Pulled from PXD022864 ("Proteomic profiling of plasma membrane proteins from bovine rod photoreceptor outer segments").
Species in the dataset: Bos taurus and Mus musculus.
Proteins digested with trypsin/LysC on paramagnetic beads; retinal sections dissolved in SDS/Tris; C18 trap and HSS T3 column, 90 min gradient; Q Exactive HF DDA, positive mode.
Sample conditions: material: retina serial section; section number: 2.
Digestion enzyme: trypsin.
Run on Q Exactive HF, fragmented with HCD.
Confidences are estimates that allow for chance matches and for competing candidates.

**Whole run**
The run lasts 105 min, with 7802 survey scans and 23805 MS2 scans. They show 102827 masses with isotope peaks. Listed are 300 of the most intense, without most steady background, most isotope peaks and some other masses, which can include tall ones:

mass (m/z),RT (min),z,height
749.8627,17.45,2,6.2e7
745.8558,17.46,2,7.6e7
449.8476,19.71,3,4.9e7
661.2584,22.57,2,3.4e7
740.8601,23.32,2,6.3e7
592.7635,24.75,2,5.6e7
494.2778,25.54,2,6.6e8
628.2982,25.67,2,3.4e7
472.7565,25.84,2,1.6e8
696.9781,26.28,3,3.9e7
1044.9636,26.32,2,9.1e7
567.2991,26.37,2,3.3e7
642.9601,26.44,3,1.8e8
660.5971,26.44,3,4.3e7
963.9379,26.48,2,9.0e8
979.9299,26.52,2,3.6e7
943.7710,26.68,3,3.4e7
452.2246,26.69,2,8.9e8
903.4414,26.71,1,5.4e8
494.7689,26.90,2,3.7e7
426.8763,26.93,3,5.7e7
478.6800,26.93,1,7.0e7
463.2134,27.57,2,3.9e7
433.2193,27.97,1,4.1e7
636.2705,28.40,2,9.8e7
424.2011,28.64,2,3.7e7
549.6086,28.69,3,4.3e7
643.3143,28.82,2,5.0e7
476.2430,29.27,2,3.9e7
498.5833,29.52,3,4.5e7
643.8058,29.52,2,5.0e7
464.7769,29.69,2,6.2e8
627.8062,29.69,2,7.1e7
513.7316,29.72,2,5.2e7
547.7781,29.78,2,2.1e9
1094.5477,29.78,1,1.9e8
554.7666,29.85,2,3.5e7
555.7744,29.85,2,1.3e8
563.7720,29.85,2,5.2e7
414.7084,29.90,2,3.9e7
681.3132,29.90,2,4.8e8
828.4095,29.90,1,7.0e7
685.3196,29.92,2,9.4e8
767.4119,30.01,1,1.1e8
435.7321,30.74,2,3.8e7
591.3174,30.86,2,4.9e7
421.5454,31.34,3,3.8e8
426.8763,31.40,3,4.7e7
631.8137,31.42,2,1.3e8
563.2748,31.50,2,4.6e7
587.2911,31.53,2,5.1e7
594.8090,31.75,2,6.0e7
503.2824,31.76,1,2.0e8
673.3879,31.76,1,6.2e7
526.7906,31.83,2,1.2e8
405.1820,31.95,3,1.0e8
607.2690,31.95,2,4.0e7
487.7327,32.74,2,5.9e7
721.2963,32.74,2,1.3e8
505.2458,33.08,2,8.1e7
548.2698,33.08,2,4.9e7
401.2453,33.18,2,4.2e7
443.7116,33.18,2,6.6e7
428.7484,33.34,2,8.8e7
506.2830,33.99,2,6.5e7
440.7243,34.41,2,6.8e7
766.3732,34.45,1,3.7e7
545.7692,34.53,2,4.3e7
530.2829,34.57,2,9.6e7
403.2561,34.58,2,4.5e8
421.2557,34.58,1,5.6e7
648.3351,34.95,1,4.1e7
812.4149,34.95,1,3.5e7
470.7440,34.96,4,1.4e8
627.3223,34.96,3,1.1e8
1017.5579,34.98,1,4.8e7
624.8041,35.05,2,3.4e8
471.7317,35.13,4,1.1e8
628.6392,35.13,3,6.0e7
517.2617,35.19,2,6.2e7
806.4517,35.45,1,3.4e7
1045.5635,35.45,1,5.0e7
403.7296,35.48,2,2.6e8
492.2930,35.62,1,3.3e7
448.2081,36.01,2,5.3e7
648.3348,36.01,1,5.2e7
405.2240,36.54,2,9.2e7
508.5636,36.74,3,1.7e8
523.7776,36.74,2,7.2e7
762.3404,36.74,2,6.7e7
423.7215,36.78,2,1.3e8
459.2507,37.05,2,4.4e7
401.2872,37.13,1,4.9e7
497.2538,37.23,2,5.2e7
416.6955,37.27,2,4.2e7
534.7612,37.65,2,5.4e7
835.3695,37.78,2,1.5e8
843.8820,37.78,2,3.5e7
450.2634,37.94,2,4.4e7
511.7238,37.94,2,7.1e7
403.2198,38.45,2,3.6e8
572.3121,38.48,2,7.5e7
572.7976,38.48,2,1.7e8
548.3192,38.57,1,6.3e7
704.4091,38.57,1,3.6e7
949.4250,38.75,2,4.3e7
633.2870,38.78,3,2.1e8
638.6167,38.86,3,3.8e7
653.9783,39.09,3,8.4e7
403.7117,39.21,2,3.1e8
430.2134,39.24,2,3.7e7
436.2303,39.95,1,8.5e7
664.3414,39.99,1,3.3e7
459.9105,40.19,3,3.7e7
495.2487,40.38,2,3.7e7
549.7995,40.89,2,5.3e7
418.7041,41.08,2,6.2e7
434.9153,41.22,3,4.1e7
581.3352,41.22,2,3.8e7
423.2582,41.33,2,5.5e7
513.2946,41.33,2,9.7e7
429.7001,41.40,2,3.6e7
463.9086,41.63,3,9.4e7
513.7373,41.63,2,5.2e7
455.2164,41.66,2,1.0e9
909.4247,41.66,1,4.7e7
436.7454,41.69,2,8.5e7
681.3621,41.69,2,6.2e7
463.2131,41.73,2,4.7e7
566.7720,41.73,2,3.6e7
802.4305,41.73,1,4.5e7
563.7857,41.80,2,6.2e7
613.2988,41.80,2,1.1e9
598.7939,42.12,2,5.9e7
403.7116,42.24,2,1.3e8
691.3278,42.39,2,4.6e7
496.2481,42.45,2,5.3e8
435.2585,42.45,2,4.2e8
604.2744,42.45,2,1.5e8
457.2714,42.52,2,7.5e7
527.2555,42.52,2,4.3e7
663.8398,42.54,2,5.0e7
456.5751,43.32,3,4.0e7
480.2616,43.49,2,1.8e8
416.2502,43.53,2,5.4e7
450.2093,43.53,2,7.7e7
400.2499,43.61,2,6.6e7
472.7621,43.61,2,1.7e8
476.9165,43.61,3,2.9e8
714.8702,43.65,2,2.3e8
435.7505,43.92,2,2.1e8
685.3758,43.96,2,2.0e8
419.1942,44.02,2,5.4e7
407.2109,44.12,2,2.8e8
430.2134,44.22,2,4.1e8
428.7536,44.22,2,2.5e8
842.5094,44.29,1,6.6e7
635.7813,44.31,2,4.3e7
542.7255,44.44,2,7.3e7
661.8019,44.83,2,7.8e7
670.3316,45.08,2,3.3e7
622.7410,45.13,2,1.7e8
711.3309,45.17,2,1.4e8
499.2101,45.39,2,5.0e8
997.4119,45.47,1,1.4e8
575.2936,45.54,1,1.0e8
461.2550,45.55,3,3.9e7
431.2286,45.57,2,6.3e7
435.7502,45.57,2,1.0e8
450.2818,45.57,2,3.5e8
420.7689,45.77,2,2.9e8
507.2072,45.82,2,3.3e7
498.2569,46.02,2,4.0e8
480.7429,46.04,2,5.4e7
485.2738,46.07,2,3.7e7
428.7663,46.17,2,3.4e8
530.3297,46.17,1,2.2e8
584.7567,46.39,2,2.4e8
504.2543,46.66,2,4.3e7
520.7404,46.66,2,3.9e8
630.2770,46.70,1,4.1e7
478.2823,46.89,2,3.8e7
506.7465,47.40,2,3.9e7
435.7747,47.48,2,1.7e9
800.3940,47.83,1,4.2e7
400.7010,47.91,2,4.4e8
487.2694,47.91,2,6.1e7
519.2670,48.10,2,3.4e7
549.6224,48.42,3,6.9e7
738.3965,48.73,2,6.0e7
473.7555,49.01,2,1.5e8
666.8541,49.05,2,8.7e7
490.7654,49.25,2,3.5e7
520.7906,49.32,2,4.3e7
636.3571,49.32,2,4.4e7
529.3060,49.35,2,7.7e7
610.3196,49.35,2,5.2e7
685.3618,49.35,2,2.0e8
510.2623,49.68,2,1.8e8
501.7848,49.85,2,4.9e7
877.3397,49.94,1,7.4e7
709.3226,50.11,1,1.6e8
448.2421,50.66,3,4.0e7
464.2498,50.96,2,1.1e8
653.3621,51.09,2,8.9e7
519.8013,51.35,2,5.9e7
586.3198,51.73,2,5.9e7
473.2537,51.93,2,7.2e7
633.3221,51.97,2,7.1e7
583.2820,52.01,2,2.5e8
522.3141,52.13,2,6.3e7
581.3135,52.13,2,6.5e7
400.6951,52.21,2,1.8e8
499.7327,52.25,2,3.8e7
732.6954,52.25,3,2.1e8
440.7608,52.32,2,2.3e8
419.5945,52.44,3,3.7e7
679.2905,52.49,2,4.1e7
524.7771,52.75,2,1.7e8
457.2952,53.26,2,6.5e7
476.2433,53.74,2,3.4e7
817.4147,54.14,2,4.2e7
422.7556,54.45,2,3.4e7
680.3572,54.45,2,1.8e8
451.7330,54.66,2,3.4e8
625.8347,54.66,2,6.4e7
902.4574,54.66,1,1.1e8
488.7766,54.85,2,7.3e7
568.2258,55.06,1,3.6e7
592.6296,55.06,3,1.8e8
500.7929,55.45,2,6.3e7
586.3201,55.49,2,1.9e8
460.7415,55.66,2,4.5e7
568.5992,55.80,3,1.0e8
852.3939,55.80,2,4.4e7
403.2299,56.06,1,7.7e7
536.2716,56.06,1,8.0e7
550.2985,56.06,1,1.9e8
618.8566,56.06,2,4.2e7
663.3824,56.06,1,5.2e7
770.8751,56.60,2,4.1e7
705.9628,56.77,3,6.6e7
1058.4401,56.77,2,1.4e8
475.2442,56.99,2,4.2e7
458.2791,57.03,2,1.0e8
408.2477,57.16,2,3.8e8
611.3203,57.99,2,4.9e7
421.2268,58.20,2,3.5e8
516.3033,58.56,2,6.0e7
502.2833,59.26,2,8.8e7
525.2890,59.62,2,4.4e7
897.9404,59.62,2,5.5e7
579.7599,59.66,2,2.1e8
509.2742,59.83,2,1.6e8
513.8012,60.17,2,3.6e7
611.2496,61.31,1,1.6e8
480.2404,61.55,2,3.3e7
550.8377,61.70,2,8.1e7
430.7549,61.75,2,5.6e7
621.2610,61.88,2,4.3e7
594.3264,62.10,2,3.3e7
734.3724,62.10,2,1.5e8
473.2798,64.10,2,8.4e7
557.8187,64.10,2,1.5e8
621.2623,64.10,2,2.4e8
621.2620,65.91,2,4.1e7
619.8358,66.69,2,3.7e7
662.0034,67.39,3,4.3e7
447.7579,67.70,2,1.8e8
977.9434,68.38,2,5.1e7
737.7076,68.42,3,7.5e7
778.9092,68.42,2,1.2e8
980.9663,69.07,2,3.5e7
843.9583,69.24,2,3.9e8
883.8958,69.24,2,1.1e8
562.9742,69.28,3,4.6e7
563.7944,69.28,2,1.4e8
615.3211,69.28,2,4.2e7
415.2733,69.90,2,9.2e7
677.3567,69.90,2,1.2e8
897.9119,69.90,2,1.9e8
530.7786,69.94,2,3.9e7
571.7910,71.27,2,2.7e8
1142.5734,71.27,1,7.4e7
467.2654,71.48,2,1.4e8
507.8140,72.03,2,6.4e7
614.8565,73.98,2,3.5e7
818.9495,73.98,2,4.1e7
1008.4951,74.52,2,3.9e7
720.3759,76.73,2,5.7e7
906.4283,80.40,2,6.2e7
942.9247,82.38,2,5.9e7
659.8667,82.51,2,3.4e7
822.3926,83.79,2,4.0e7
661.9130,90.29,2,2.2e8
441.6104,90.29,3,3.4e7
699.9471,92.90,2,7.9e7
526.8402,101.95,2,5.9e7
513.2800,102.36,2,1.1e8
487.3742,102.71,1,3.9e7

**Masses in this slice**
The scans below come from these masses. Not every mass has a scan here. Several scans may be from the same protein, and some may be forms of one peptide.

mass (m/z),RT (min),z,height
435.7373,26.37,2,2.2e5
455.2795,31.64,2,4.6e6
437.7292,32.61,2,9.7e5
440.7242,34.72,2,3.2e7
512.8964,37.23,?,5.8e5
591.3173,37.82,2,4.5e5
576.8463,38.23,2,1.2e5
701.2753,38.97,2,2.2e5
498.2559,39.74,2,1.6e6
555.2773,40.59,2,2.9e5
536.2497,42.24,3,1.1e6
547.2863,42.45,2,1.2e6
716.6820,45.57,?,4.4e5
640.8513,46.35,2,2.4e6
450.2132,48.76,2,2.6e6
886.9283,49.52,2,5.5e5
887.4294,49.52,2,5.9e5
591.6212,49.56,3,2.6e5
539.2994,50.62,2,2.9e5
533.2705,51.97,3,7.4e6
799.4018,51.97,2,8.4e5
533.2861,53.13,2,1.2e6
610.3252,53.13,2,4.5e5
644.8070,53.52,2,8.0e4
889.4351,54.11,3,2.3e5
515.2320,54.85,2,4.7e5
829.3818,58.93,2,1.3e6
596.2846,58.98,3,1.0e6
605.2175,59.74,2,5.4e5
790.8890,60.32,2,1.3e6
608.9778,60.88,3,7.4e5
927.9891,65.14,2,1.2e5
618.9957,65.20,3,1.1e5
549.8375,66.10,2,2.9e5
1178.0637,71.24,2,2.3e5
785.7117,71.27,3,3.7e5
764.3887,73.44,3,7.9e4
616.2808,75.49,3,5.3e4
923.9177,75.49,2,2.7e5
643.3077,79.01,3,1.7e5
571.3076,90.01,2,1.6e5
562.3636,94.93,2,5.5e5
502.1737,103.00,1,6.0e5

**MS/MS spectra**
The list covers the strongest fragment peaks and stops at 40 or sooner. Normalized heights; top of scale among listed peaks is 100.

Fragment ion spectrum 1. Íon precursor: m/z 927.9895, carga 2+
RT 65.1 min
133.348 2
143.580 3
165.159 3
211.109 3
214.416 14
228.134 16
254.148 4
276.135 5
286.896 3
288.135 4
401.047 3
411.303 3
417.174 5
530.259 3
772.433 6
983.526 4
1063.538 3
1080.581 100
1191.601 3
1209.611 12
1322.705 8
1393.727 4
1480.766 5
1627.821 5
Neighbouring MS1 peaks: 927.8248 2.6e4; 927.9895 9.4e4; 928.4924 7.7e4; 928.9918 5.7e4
ID: VQFSALEPGPGPSAQTIR, fairly confident
Peak assignments:
1080.581 y11
228.134 b2
1209.611 y12
1322.705 y13
772.433 y7
1480.766 y15
276.135 int QF
1627.821 y16
983.526 y10
1393.727 y14
211.109 b2-NH3
1191.601 y12-H2O
1063.538 y11-NH3

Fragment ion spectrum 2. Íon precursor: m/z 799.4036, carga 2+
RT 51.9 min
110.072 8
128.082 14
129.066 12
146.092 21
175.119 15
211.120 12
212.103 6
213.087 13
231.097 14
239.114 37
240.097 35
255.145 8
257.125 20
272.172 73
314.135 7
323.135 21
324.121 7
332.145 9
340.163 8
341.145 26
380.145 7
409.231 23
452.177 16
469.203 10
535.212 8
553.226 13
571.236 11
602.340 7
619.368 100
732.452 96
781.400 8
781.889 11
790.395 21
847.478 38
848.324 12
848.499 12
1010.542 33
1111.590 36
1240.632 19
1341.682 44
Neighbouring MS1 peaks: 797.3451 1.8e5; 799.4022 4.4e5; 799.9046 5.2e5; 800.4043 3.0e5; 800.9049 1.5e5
ID: QQTETYDLPLHPR, confident
Peak assignments:
619.368 y5
732.452 y6
272.172 y2
1341.682 y11
847.478 y7
239.114 b2-H2O
1111.590 y9
240.097 b2-NH3
1010.542 y8
341.145 b3-NH3
409.231 y3
790.395 prec-H2O++
257.125 b2
1240.632 y10
175.119 y1
231.097 int TE
213.087 int TE-H2O
571.236 b5-NH3
469.203 b4-H2O
332.145 int TET
255.145 y2-NH3
110.072 imm H
340.163 b3-H2O
314.135 int TET-H2O
602.340 y5-NH3
380.145 int TYD

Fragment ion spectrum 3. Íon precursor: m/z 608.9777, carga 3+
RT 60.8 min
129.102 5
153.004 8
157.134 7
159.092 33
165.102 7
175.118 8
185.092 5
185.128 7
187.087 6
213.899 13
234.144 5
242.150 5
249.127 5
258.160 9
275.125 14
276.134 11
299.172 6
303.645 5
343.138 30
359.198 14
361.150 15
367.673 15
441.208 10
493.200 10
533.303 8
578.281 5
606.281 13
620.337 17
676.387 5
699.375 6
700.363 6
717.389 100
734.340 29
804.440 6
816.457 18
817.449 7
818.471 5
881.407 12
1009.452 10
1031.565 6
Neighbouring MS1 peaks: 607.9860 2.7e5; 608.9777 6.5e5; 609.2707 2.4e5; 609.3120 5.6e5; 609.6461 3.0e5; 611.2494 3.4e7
ID: HHSMLQFQVPSSSLAR, confident
Peak assignments:
717.389 y7
734.340 b6
816.457 y8
620.337 y6
367.673 b6++
359.198 y7++
275.125 b2
606.281 b5
881.407 b7
276.134 int QF
493.200 b4
441.208 b7++
533.303 y5
175.118 y1
157.134 int LA-CO
185.128 int LA
700.363 y7-NH3
699.375 y7-H2O
185.092 int PS
242.150 int LQ
303.645 b5++

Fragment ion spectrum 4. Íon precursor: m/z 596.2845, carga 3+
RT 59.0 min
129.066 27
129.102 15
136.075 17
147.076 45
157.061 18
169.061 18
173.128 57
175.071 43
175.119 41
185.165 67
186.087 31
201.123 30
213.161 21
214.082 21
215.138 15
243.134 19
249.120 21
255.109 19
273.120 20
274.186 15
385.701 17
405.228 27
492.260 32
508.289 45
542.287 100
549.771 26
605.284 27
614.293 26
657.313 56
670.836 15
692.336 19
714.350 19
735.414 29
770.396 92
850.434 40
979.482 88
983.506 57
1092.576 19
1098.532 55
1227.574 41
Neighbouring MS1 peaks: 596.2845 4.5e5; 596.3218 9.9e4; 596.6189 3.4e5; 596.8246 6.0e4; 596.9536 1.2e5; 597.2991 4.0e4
ID: SSGQSLEDGGVLDHMVR, confident
Peak assignments:
542.287 y4
770.396 y6
185.165 int VL-CO
173.128 int SL-CO
983.506 y9
657.313 y5
1098.532 y10
147.076 a2
175.071 b2
1227.574 y11
175.119 y1
492.260 y9++
186.087 int GQ
201.123 int SL
605.284 y11-H2O++
405.228 y3
614.293 y11++
549.771 y10++
214.082 b3-H2O
213.161 int VL
273.120 int SGQ
714.350 y13++
255.109 int SGQ-H2O
243.134 int LE
157.061 b2-H2O
385.701 y6++
670.836 y12++
215.138 int LE-CO
274.186 y2

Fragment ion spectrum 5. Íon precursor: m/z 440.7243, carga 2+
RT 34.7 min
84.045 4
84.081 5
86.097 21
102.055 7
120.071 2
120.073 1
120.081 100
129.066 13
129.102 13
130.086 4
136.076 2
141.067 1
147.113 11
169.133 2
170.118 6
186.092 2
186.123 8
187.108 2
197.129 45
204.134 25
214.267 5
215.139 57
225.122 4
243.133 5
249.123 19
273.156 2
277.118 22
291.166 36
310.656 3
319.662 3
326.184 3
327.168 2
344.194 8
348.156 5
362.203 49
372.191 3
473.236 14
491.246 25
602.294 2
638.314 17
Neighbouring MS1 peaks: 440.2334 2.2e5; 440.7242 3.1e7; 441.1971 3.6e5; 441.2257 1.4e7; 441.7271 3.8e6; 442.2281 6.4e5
ID: FLTEENK, doubtful; or EITGFEGK, doubtful
Peak assignments under the best match:
120.081 imm F
215.139 int LT
362.203 b3
197.129 int LT-H2O
491.246 b4
86.097 imm L/I
473.236 b4-H2O
129.102 y1-H2O
147.113 y1
344.194 b3-H2O
102.055 imm E
84.081 imm K-NH3
130.086 y1-NH3
84.045 imm E-H2O
372.191 y3-H2O

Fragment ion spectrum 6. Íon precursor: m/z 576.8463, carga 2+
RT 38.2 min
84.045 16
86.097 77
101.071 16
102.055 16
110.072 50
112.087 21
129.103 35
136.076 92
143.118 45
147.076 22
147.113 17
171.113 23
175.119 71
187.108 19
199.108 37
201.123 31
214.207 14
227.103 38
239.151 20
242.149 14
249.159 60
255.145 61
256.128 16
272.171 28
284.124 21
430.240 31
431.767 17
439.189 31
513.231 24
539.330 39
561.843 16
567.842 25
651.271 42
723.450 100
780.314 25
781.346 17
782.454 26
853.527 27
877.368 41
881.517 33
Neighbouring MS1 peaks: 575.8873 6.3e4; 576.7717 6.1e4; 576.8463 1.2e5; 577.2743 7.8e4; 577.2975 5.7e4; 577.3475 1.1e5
ID: SSVRPGVVVPR, fairly confident
Peak assignments:
723.450 y7
175.119 y1
255.145 y2-NH3
881.517 b9
430.240 b4
272.171 y2
853.527 a9
782.454 b8
567.842 prec-H2O++
147.076 a2
112.087 imm R-NH3
431.767 y8-NH3++
256.128 b3-H2O

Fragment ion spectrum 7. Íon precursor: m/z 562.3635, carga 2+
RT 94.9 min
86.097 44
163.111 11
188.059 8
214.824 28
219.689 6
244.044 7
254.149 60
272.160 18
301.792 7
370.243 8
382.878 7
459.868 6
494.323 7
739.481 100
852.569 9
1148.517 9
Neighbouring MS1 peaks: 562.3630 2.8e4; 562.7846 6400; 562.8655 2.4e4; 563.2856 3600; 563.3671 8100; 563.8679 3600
ID: ASLLPLQLLR, tentative
Peak assignments:
739.481 y6
254.149 b3-H2O
86.097 imm L/I
272.160 b3
852.569 y7
370.243 y6++

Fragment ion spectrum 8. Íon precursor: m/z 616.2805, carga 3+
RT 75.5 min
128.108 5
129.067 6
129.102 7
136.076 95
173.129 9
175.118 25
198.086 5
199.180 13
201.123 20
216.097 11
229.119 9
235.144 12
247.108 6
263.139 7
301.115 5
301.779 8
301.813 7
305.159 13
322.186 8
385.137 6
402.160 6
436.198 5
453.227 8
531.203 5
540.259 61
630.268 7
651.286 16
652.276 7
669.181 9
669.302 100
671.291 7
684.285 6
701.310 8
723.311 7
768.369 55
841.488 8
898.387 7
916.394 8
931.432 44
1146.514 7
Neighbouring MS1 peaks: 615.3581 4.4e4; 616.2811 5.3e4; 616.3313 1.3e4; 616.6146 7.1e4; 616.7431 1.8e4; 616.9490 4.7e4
ID: VTGNEEASQYVESMFR, confident
Peak assignments:
669.302 y5
136.076 imm Y
540.259 y4
768.369 y6
931.432 y7
175.118 y1
201.123 b2
651.286 y5-H2O
305.159 y2-NH3
235.144 int YV-CO
216.097 int SQ
173.129 a2
229.119 int VE
322.186 y2
916.394 b9
453.227 y3
701.310 b7
630.268 b6
1146.514 y9
263.139 int YV
652.276 y5-NH3
898.387 b9-H2O
402.160 int TGNE
684.285 b7-NH3
436.198 y3-NH3
301.115 int GNE
198.086 int SQ-H2O

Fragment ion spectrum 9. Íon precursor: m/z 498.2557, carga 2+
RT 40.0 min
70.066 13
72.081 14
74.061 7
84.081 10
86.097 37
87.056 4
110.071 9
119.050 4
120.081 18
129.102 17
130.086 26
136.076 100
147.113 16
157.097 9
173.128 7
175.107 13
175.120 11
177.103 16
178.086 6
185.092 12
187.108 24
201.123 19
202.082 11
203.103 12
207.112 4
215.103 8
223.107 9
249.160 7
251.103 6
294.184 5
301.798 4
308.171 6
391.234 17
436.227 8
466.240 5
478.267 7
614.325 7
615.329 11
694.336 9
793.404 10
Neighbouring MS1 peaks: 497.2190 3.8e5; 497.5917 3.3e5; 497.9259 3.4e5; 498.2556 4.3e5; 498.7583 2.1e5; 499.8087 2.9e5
ID: TTVSESPFK, confident
Peak assignments:
130.086 y1-NH3
120.081 imm F
391.234 y3
129.102 y1-H2O
147.113 y1
72.081 imm V
175.107 a2
70.066 imm P
185.092 b2-H2O
203.103 b2
84.081 imm K-NH3
793.404 y7
694.336 y6
74.061 a1
478.267 y4
294.184 y2

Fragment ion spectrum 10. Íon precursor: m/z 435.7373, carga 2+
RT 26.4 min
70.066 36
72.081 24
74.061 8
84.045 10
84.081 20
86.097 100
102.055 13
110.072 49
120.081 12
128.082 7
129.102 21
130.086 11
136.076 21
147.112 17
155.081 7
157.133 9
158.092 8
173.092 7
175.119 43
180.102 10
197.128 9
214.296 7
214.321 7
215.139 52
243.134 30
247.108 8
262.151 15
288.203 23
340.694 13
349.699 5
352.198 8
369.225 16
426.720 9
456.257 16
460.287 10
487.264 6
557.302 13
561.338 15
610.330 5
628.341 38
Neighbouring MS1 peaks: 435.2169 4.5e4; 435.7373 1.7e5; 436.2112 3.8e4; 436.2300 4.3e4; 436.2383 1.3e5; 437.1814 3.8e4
ID: LEATSPPR, confident
Peak assignments:
86.097 imm L/I
215.139 a2
175.119 y1
628.341 y6
70.066 imm P
243.134 b2
456.257 y4
369.225 y3
102.055 imm E
557.302 y5
84.045 imm E-H2O
74.061 imm T
158.092 y1-NH3
352.198 y3-NH3
173.092 int AT
155.081 int AT-H2O
610.330 y6-H2O

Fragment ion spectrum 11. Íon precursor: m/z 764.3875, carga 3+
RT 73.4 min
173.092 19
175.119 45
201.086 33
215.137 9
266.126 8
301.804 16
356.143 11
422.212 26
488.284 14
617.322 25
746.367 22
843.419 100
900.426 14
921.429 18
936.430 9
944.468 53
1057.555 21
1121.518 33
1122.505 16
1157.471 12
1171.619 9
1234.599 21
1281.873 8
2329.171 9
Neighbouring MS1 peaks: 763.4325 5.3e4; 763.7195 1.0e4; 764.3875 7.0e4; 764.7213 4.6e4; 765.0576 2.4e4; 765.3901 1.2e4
ID: AELDLEHQGQLLTPEEVVDR, confident
Peak assignments:
843.419 y7
944.468 y8
175.119 y1
201.086 b2
1121.518 b10
422.212 y7++
617.322 y5
746.367 y6
1234.599 b11
1057.555 y9
173.092 a2
488.284 y4
356.143 int PEE
936.430 b8
215.137 int LT
266.126 int HQ

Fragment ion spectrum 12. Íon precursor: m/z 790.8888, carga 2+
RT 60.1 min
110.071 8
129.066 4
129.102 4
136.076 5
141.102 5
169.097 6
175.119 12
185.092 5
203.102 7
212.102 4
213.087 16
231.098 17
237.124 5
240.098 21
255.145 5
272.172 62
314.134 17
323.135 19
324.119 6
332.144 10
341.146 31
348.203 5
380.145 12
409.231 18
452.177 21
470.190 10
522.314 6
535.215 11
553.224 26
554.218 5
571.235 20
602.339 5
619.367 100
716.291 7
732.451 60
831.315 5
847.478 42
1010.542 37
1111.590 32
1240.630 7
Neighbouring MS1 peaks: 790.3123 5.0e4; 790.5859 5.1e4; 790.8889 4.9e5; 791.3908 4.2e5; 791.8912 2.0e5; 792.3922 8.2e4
Against scan 2, this peptide measures about 17.03 Da lighter. Recurring here: scan 2's y2, y3, y5, y6, y7, y8, y9 and y10. Moved by the same mass: scan 2's b2 to 240.098.
ID: (pyro)-QQTETYDLPLHPR, confident
Peak assignments:
619.367 y5
272.172 y2
732.451 y6
847.478 y7
1010.542 y8
1111.590 y9
341.146 b3
553.224 b5-H2O
240.098 b2
452.177 b4-H2O
571.235 b5
323.135 b3-H2O
409.231 y3
314.134 int TET-H2O
231.098 int TE
213.087 int TE-H2O
175.119 y1
380.145 int TYD
470.190 b4
332.144 int TET
110.071 imm H
1240.630 y10
716.291 b6-H2O
203.102 int TE-CO
522.314 y4
324.119 b3-NH3
255.145 y2-NH3
602.339 y5-NH3
348.203 int PLH
136.076 imm Y
831.315 b7-H2O
212.102 a2

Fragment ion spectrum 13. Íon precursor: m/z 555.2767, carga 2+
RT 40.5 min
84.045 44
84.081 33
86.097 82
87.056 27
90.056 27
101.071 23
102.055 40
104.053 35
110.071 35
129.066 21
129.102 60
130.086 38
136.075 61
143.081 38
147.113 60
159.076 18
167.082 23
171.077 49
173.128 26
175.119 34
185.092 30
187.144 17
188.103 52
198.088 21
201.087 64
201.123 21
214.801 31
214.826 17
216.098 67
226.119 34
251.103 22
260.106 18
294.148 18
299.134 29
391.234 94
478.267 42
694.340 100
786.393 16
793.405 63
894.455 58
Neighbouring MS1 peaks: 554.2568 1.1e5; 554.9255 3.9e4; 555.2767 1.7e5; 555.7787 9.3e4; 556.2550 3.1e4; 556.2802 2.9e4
Against scan 9, the neutral mass is about 114.04 Da heavier. The peaks in common include that scan's y1, y3, y4, y6 and y7.
ID: NTTVSESPFK, confident
Peak assignments:
694.340 y6
391.234 y3
216.098 b2
793.405 y7
147.113 y1
129.102 y1-H2O
894.455 y8
188.103 a2
84.045 imm E-H2O
478.267 y4
102.055 imm E
130.086 y1-NH3
84.081 imm K-NH3
185.092 int SP
299.134 b3-H2O
87.056 a1
173.128 int TV-CO
167.082 int SP-H2O
201.123 int TV
198.088 b2-H2O

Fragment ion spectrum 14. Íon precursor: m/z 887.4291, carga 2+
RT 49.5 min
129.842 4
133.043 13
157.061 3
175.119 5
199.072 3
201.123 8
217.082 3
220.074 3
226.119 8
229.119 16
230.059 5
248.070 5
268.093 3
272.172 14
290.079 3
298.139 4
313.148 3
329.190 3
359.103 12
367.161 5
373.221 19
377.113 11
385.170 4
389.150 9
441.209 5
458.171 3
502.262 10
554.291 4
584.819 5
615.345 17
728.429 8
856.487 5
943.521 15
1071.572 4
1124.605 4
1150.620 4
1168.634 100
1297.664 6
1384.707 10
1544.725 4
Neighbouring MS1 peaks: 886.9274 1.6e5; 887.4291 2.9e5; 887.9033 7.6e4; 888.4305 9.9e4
ID: VEC(cam)SEPQSQILETPR picked at isotope +1, confident
Peak assignments:
1168.634 y10
373.221 y3
615.345 y5
229.119 b2
943.521 y8
272.172 y2
133.043 imm C(cam)
359.103 int EC(cam)S-H2O
377.113 int EC(cam)S
502.262 y4
1384.707 y12
389.150 b3
226.119 int PQ
201.123 a2
728.429 y6
1297.664 y11
856.487 y7
175.119 y1
584.819 y10++
441.209 int PQSQ
248.070 int C(cam)S
230.059 int C(cam)S-H2O
1071.572 y9
1544.725 y13
554.291 int PQSQI
1150.620 y10-H2O
199.072 int SE-H2O
313.148 int PQS
217.082 int SE
458.171 b4-H2O
220.074 int C(cam)S-CO
290.079 int EC(cam)

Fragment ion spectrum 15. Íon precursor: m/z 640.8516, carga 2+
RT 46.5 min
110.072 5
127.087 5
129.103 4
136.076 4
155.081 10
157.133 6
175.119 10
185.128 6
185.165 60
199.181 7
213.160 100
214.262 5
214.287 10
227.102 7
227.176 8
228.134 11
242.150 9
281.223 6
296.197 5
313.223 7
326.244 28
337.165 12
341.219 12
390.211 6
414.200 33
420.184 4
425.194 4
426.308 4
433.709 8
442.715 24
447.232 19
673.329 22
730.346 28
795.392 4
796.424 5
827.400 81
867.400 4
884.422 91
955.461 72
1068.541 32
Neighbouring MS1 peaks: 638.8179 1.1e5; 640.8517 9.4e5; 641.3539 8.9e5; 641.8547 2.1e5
ID: VLLAGPGPEGGGTR, confident
Peak assignments:
213.160 b2
884.422 y10
827.400 y9
955.461 y11
185.165 a2
414.200 y9++
1068.541 y12
326.244 b3
730.346 y8
442.715 y10++
673.329 y7
447.232 y5
337.165 y7++
175.119 y1
155.081 int GP
242.150 int LAG
433.709 y10-H2O++
227.176 int LL
227.102 int PE
199.181 int LL-CO
157.133 int LA-CO
185.128 int LA
390.211 y4
127.087 int GP-CO
867.400 y10-NH3

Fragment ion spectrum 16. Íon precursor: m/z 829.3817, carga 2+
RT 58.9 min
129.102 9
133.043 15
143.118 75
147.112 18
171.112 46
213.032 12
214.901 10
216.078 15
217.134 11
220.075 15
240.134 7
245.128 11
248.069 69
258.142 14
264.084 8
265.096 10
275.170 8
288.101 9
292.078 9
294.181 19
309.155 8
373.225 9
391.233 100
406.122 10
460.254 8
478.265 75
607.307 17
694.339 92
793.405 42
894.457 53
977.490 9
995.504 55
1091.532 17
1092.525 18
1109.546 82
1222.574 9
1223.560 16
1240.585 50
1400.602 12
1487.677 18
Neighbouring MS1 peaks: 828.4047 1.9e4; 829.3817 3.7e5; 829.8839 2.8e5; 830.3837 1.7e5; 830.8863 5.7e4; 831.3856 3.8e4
Relative to scan 13, the neutral mass is about 548.21 Da heavier. Recurring here: scan 13's y1, y3, y4, y6, y7 and y8.
ID: GISC(cam)MNTTVSESPFK, confident
Peak assignments:
391.233 y3
694.339 y6
1109.546 y10
143.118 a2
478.265 y4
248.069 int SC(cam)
995.504 y9
894.457 y8
1240.585 y11
171.112 b2
793.405 y7
294.181 y2
147.112 y1
1092.525 y10-NH3
1091.532 y10-H2O
607.307 y5
1223.560 y11-NH3
133.043 imm C(cam)
220.075 int SC(cam)-CO
258.142 b3
217.134 int PF-CO
245.128 int PF
406.122 int C(cam)MN
977.490 y9-H2O
1222.574 y11-H2O
129.102 y1-H2O
292.078 int C(cam)M
373.225 y3-H2O
460.254 y4-H2O
264.084 int C(cam)M-CO
240.134 b3-H2O

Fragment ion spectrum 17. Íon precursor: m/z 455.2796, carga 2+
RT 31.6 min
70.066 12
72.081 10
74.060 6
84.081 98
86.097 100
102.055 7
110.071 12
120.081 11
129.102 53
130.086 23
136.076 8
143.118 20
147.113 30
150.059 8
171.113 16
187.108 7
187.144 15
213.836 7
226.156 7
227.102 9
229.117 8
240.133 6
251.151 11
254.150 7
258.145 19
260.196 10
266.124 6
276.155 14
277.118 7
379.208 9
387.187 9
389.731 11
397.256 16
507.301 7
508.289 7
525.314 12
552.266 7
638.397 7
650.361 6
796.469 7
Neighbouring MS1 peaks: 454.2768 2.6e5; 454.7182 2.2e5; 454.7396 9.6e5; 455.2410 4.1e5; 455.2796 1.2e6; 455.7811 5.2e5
ID: LGTIQHLK, confident
Peak assignments:
86.097 imm L/I
84.081 imm K-NH3
129.102 y1-H2O
147.113 y1
130.086 y1-NH3
143.118 a2
171.113 b2
397.256 y3
110.071 imm H
525.314 y4
389.731 y7-H2O++
251.151 int HL
260.196 y2
379.208 int IQH
508.289 y4-NH3
638.397 y5
796.469 y7
507.301 y4-H2O
254.150 b3-H2O
650.361 b6
74.060 imm T
266.124 int QH

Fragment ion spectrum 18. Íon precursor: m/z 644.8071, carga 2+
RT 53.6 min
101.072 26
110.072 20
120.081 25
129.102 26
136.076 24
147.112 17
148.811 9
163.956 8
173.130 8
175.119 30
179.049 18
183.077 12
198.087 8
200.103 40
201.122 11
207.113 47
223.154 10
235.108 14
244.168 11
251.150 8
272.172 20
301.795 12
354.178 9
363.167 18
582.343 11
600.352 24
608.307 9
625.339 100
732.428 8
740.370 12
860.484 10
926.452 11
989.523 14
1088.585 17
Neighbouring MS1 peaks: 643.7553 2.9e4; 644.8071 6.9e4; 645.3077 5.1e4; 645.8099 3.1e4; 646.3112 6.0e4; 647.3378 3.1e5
ID: SFQWDPQQPR, confident
Peak assignments:
625.339 y5
207.113 a2
175.119 y1
101.072 imm Q
120.081 imm F
272.172 y2
363.167 b3
235.108 b2
740.370 y6
926.452 y7
354.178 int PQQ

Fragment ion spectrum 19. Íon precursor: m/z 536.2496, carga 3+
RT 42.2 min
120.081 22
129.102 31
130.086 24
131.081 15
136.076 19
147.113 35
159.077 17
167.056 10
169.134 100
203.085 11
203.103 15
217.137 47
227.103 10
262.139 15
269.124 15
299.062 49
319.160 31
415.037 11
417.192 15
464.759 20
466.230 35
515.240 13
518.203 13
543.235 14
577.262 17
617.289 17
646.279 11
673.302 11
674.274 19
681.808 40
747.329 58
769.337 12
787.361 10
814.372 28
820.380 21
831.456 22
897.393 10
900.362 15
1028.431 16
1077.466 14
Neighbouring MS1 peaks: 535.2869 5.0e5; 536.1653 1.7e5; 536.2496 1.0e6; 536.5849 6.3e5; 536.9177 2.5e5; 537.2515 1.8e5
ID: LMERPC(cam)PEQFGDK, confident
Peak assignments:
747.329 y12++
217.137 a2
681.808 y11++
147.113 y1
466.230 y4
129.102 y1-H2O
319.160 y3
130.086 y1-NH3
120.081 imm F
820.380 y7
674.274 int PEQFGD
577.262 y5-NH3
617.289 y10++
417.192 int MER
262.139 y2
1077.466 y9
543.235 int ERPC(cam)
769.337 b6-H2O
673.302 b11++
227.103 int PE
787.361 b6

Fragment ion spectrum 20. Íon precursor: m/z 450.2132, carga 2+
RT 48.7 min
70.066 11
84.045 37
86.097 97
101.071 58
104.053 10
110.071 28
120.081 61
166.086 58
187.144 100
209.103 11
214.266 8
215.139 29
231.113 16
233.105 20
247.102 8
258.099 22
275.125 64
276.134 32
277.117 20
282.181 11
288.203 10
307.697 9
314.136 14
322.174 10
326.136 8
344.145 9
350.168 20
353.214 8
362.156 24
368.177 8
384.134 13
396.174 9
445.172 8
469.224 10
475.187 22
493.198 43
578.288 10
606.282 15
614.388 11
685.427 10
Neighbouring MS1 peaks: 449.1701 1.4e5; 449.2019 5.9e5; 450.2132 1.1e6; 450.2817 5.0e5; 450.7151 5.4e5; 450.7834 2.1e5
Relative to scan 3, this peptide measures about 925.50 Da lighter. Recurring here: that scan's b2, b4 and b5.
ID: HHSMLQF, confident
Peak assignments:
86.097 imm L/I
275.125 b2
120.081 imm F
166.086 y1
101.071 imm Q
493.198 b4
84.045 imm Q-NH3
276.134 y2-H2O
110.071 imm H
362.156 b3
475.187 b4-H2O
277.117 y2-NH3
606.282 b5
578.288 a5
104.053 imm M
469.224 int HSML
344.145 b3-H2O
247.102 b4++

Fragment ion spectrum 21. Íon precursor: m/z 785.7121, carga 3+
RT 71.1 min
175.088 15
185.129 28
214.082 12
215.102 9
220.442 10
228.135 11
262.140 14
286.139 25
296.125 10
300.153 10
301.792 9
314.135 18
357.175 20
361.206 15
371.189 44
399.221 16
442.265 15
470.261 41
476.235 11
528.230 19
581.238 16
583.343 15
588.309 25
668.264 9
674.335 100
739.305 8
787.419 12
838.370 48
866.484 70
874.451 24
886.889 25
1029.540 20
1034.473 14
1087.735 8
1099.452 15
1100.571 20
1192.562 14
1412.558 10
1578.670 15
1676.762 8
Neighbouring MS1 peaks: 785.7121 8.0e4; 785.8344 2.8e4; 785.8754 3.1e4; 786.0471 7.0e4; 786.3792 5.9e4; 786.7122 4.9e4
ID: AIVDALPPPC(cam)ESAC(cam)SLPTDVDK, confident
Peak assignments:
674.335 y6
838.370 y15++
470.261 b5
185.129 b2
886.889 y16++
286.139 int VDA
874.451 y8
528.230 int PTDVD
314.135 int PTD
399.221 b4
581.238 int PPPC(cam)E
361.206 y3
442.265 a5
583.343 b6
1578.670 y14
1192.562 y11
1034.473 y9
262.140 y2
787.419 y7
476.235 y4
296.125 int PTD-H2O
300.153 int DAL
215.102 int VD

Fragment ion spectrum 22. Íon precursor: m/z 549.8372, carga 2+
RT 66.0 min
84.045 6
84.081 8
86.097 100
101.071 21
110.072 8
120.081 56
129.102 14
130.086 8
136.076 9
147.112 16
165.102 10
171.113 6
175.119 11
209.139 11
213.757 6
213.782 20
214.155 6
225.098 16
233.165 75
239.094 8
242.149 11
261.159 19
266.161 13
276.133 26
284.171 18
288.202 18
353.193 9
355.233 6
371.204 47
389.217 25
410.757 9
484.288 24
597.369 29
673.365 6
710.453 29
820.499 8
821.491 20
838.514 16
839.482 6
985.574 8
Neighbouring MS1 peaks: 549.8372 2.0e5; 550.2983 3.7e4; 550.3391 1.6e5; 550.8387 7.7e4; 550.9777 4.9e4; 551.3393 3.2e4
ID: IFQLLISHK, confident
Peak assignments:
86.097 imm L/I
233.165 a2
120.081 imm F
371.204 y3
710.453 y6
597.369 y5
276.133 int FQ
389.217 b3
484.288 y4
101.071 imm Q
821.491 y7-NH3
261.159 b2
284.171 y2
838.514 y7
147.112 y1
225.098 int SH
129.102 y1-H2O
266.161 y2-H2O
242.149 int QL
353.193 y3-H2O
410.757 y7-H2O++
110.072 imm H
820.499 y7-H2O
985.574 y8
130.086 y1-NH3
84.081 imm K-NH3
214.155 int QL-CO
84.045 imm Q-NH3
355.233 int QLL

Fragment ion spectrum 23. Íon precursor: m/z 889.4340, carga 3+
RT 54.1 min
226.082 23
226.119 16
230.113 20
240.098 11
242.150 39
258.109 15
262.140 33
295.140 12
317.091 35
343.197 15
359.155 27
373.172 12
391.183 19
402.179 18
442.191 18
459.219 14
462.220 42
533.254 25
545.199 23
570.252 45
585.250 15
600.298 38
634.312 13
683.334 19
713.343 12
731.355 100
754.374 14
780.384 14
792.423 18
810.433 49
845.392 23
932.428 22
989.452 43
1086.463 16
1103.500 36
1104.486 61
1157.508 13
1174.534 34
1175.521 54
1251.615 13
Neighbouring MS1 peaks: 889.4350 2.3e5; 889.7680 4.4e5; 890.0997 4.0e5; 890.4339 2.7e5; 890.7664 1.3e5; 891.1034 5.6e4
ID: LQTQEPLPAGSEQLANGSNPTAAEDK, confident
Peak assignments:
731.355 y7
810.433 b7
570.252 int PAGSEQ
989.452 y10
462.220 y4
242.150 b2
600.298 b5
1103.500 y11
1174.534 y12
262.140 y2
359.155 int TQE
533.254 y5
845.392 y8
932.428 y9
230.113 int QT
391.183 y3
792.423 b7-H2O
442.191 int PAGSE
1086.463 y11-NH3
226.119 int PAG
343.197 b3
258.109 int QE
585.250 int PTAAED
1251.615 b12
1157.508 y12-NH3
634.312 y6
713.343 y7-H2O
373.172 y3-H2O
240.098 int QE-H2O

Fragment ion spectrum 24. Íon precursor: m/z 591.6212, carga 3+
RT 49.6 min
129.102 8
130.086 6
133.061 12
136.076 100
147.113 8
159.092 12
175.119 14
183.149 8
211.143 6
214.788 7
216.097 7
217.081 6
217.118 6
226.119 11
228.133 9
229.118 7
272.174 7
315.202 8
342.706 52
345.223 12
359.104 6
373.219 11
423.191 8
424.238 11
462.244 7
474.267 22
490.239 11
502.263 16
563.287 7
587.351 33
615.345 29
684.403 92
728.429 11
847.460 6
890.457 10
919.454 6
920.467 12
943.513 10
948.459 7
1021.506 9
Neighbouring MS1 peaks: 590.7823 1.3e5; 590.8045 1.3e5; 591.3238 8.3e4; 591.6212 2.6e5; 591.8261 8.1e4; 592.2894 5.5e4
ID: VEC(cam)SEPQSQILETPR, confident
Peak assignments:
615.345 y5
502.263 y4
175.119 y1
728.429 y6
373.219 y3
943.513 y8
229.118 b2
272.174 y2

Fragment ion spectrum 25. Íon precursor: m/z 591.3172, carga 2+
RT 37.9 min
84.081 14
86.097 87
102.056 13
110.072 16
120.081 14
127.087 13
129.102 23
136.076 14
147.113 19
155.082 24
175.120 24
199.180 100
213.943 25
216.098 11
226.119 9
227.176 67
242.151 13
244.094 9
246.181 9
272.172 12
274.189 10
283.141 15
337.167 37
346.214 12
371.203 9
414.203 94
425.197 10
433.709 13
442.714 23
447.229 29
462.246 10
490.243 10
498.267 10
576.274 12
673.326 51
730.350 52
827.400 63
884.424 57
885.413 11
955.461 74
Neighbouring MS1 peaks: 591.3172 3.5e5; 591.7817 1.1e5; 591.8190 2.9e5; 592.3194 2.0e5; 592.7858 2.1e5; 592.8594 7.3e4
Against scan 15, the neutral mass is about 99.07 Da lighter. Recurring here: that scan's y7, y7++, y8, y9, y9++, y10, y10++ and y11. Moved by the same mass: scan 15's b3 to 227.176 (b2 here).
ID: LLAGPGPEGGGTR, confident
Peak assignments:
199.180 a2
414.203 y9++
86.097 imm L/I
955.461 y11
227.176 b2
827.400 y9
884.424 y10
730.350 y8
673.326 y7
337.167 y7++
447.229 y5
155.082 int GP
175.120 y1
442.714 y10++
283.141 int AGPG
242.151 int LAG
102.056 imm E
127.087 int GP-CO
433.709 y10-H2O++
576.274 y6
216.098 int GGT
226.119 int AGP
244.094 int EGG

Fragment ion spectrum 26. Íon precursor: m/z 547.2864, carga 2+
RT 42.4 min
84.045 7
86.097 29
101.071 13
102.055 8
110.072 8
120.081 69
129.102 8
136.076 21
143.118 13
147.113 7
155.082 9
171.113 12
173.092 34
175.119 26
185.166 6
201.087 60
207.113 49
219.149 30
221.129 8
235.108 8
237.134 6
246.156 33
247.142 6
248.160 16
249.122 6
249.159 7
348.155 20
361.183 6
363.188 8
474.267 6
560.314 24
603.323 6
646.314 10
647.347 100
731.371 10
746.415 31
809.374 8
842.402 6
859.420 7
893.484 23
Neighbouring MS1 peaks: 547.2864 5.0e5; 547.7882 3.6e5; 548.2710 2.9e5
ID: AEFVSGSQLR, confident
Peak assignments:
647.347 y6
120.081 imm F
201.087 b2
173.092 a2
746.415 y7
219.149 int FV-CO
86.097 imm L/I
175.119 y1
560.314 y5
893.484 y8
348.155 b3
101.071 imm Q
102.055 imm E
84.045 imm E-H2O
247.142 int FV

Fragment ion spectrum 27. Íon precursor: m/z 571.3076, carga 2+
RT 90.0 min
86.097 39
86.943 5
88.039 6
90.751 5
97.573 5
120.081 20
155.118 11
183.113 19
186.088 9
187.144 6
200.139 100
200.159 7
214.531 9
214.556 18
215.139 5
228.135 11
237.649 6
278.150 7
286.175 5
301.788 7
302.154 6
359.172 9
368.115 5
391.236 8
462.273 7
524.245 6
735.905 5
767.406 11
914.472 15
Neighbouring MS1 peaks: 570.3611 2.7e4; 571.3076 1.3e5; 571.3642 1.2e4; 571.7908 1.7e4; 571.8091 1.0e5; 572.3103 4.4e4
ID: NIFGFTALMK, confident
Peak assignments:
200.139 a2
86.097 imm L/I
120.081 imm F
914.472 y8
228.135 b2
767.406 y7
391.236 y3
278.150 y2
462.273 y4
286.175 int TAL

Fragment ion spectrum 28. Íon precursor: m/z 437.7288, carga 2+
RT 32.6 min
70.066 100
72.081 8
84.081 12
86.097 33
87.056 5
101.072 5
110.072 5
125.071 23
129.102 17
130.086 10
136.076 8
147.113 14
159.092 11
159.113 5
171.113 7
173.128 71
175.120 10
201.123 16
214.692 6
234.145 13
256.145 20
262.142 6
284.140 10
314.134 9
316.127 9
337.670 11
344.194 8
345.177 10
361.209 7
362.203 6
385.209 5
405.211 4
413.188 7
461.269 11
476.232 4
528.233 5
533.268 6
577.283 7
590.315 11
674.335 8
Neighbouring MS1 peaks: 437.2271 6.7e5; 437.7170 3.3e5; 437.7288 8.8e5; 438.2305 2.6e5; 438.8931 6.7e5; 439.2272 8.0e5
Against scan 21, the neutral mass is about 1480.67 Da lighter. Shared peaks include scan 21's y2, y3, y4 and y6.
ID: SLPTDVDK, confident
Peak assignments:
70.066 imm P
173.128 a2
86.097 imm L/I
129.102 y1-H2O
201.123 b2
147.113 y1
84.081 imm K-NH3
337.670 y6++
130.086 y1-NH3
314.134 int PTD
72.081 imm V
674.335 y6
577.283 y5
361.209 y3
262.142 y2
385.209 y7-H2O++
528.233 int PTDVD
476.232 y4

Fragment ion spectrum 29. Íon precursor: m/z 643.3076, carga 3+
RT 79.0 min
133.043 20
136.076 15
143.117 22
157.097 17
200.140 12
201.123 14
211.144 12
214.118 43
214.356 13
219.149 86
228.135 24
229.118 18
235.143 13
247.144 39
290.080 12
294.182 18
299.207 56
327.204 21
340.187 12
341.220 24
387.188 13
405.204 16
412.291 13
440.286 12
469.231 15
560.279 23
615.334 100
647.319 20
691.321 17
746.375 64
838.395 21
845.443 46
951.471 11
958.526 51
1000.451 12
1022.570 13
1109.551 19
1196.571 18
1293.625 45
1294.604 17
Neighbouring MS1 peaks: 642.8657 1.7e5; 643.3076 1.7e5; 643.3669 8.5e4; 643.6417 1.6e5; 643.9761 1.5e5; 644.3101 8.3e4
ID: FVVEC(cam)PSGTLFMHEFK, confident
Peak assignments:
219.149 a2
1293.625 y11
247.144 b2
560.279 y4
838.395 y6
647.319 y11++
133.043 imm C(cam)
1109.551 y9
294.182 y2
1196.571 y10
691.321 y5
951.471 y7

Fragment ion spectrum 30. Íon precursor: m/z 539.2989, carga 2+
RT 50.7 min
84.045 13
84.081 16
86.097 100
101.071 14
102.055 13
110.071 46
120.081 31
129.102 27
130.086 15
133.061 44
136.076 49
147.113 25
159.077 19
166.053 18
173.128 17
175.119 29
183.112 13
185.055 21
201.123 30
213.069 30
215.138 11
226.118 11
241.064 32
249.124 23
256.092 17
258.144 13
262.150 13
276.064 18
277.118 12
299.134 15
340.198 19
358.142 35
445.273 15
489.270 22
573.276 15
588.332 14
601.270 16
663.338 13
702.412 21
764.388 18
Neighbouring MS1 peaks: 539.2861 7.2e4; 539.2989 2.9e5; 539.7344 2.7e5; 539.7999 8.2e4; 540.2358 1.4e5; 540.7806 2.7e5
ID: LSLTSSLNSR, confident
Peak assignments:
86.097 imm L/I
201.123 b2
175.119 y1
489.270 y4
702.412 b7
764.388 y7
173.128 a2
183.112 b2-H2O
262.150 y2
663.338 y6

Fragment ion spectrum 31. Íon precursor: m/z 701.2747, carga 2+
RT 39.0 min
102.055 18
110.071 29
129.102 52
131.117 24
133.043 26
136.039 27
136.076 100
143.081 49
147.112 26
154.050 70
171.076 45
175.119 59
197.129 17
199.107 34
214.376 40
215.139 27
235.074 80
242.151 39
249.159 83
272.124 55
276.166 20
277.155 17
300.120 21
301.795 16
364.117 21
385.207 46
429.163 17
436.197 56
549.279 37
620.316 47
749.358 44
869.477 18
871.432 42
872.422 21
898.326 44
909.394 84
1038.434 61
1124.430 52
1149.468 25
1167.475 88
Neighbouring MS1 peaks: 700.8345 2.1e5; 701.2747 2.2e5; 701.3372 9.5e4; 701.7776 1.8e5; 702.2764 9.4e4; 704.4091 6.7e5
ID: SM(ox)EEC(cam)EALC(cam)TR, confident
Peak assignments:
1167.475 y9
909.394 y7
235.074 b2
1038.434 y8
175.119 y1
436.197 y3
620.316 y5
171.076 b2-CH4SO
749.358 y6
549.279 y4
133.043 imm C(cam)
1149.468 y9-H2O
364.117 b3
300.120 b3-CH4SO
276.166 y2
102.055 imm E
429.163 b4-CH4SO

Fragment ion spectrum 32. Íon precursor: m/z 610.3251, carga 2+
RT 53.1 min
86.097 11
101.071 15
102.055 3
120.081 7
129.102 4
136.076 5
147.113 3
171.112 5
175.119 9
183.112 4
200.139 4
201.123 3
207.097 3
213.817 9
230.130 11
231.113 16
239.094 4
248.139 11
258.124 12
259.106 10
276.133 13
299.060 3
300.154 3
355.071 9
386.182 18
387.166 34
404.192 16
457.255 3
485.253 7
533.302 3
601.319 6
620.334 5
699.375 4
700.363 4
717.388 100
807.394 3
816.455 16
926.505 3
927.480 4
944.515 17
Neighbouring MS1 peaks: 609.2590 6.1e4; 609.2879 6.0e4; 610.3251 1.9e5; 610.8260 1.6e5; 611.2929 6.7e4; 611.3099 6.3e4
Relative to scan 3, the neutral mass is about 605.28 Da lighter. Shared peaks include that scan's y1, y5, y6, y7 and y8. Moved by the same mass: scan 3's b7 to 276.133 (b2 here).
ID: QFQVPSSSLAR, confident
Peak assignments:
717.388 y7
387.166 b3-NH3
386.182 b3-H2O
944.515 y9
404.192 b3
816.455 y8
101.071 a1
276.133 b2
258.124 b2-H2O
248.139 a2
86.097 imm L/I
259.106 b2-NH3
175.119 y1
485.253 b4-H2O
120.081 imm F
601.319 prec-H2O++
620.334 y6
927.480 y9-NH3
700.363 y7-NH3
699.375 y7-H2O
183.112 int SL-H2O
533.302 y5
926.505 y9-H2O
201.123 int SL

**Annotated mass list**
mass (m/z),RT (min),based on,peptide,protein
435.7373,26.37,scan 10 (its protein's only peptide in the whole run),LEATSPPR,Pltp (rests on one peptide)
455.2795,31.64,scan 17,LGTIQHLK,Abca4
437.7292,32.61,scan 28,SLPTDVDK,Ppa1
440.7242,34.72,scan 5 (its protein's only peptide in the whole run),FLTEENK (only a guess),"Ttn, if the peptide is right (rests on one peptide)"
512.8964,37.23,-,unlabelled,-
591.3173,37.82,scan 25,LLAGPGPEGGGTR,Ankrd33b
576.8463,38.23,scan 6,SSVRPGVVVPR,Ankrd33b
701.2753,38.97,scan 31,SM(ox)EEC(cam)EALC(cam)TR,Abca4 (or a close relative)
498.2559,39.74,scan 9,TTVSESPFK,Ppa1
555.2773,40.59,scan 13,NTTVSESPFK,Ppa1
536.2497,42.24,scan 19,LMERPC(cam)PEQFGDK,Ankrd33b
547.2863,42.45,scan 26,AEFVSGSQLR,Atp5pd
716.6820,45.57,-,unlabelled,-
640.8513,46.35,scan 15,VLLAGPGPEGGGTR,Ankrd33b
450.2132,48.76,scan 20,HHSMLQF,Abca4
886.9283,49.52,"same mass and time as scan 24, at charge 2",VEC(cam)SEPQSQILETPR,Ankrd33b
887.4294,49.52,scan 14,VEC(cam)SEPQSQILETPR picked at isotope +1,Ankrd33b
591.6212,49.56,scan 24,VEC(cam)SEPQSQILETPR,Ankrd33b
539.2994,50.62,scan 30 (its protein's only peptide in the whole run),LSLTSSLNSR,Rasgrf2 (rests on one peptide)
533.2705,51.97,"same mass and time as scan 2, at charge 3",QQTETYDLPLHPR,Abca4
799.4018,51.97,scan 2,QQTETYDLPLHPR,Abca4
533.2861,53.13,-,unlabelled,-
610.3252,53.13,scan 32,QFQVPSSSLAR,Abca4
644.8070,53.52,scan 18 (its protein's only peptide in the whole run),SFQWDPQQPR,Wrap73 (rests on one peptide)
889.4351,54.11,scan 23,LQTQEPLPAGSEQLANGSNPTAAEDK,Abca4
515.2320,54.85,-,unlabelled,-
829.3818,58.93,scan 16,GISC(cam)MNTTVSESPFK,Ppa1
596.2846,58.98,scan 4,SSGQSLEDGGVLDHMVR,Ankrd33b
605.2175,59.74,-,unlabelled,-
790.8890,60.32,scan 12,(pyro)-QQTETYDLPLHPR,Abca4
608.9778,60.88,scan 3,HHSMLQFQVPSSSLAR,Abca4
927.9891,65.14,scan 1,VQFSALEPGPGPSAQTIR,Arr3
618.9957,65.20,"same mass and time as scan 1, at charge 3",VQFSALEPGPGPSAQTIR,Arr3
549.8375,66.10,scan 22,IFQLLISHK,Abca4
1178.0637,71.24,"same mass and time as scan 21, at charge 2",AIVDALPPPC(cam)ESAC(cam)SLPTDVDK,Ppa1
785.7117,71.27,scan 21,AIVDALPPPC(cam)ESAC(cam)SLPTDVDK,Ppa1
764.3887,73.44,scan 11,AELDLEHQGQLLTPEEVVDR,Guca1b
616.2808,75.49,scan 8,VTGNEEASQYVESMFR,Guca1b
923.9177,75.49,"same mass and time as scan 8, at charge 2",VTGNEEASQYVESMFR,Guca1b
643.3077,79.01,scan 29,FVVEC(cam)PSGTLFMHEFK,Guca1b
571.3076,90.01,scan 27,NIFGFTALMK,Ankrd33b
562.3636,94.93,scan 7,ASLLPLQLLR (uncertain),"Ankrd33b, if the peptide is right"
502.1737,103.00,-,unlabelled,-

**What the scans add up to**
- Scans 2, 3, 12, 17, 20, 22, 23, 31 and 32: 8 peptides of Retinal-specific phospholipid-transporting ATPase ABCA4 (Abca4, O35600). These scans cover residues 2128-2138, 2150-2157, 2201-2225, 2250-2262 and 2279-2304 of its 2310 residues. 1 of the peptides could also come from a close relative.
- Scans 4, 6, 14, 15, 19, 24, 25 and 27: 7 peptides of Ankyrin repeat domain-containing protein 33B (Ankrd33b, Q3U0L2). These scans cover residues 2-15, 183-192, 242-254, 291-307, 359-373 and 407-417 of its 486 residues. Scan 7 may belong here too.
- Scans 8, 11 and 29: 3 peptides of Guanylyl cyclase-activating protein 2 (Guca1b, Q8VBV8). These scans cover residues 28-43, 48-63 and 130-149 of its 201 residues.
- Scans 9, 13, 16, 21 and 28: 5 peptides of Inorganic pyrophosphatase (Ppa1, Q9D819). These scans cover residues 239-253 and 261-282 of its 289 residues.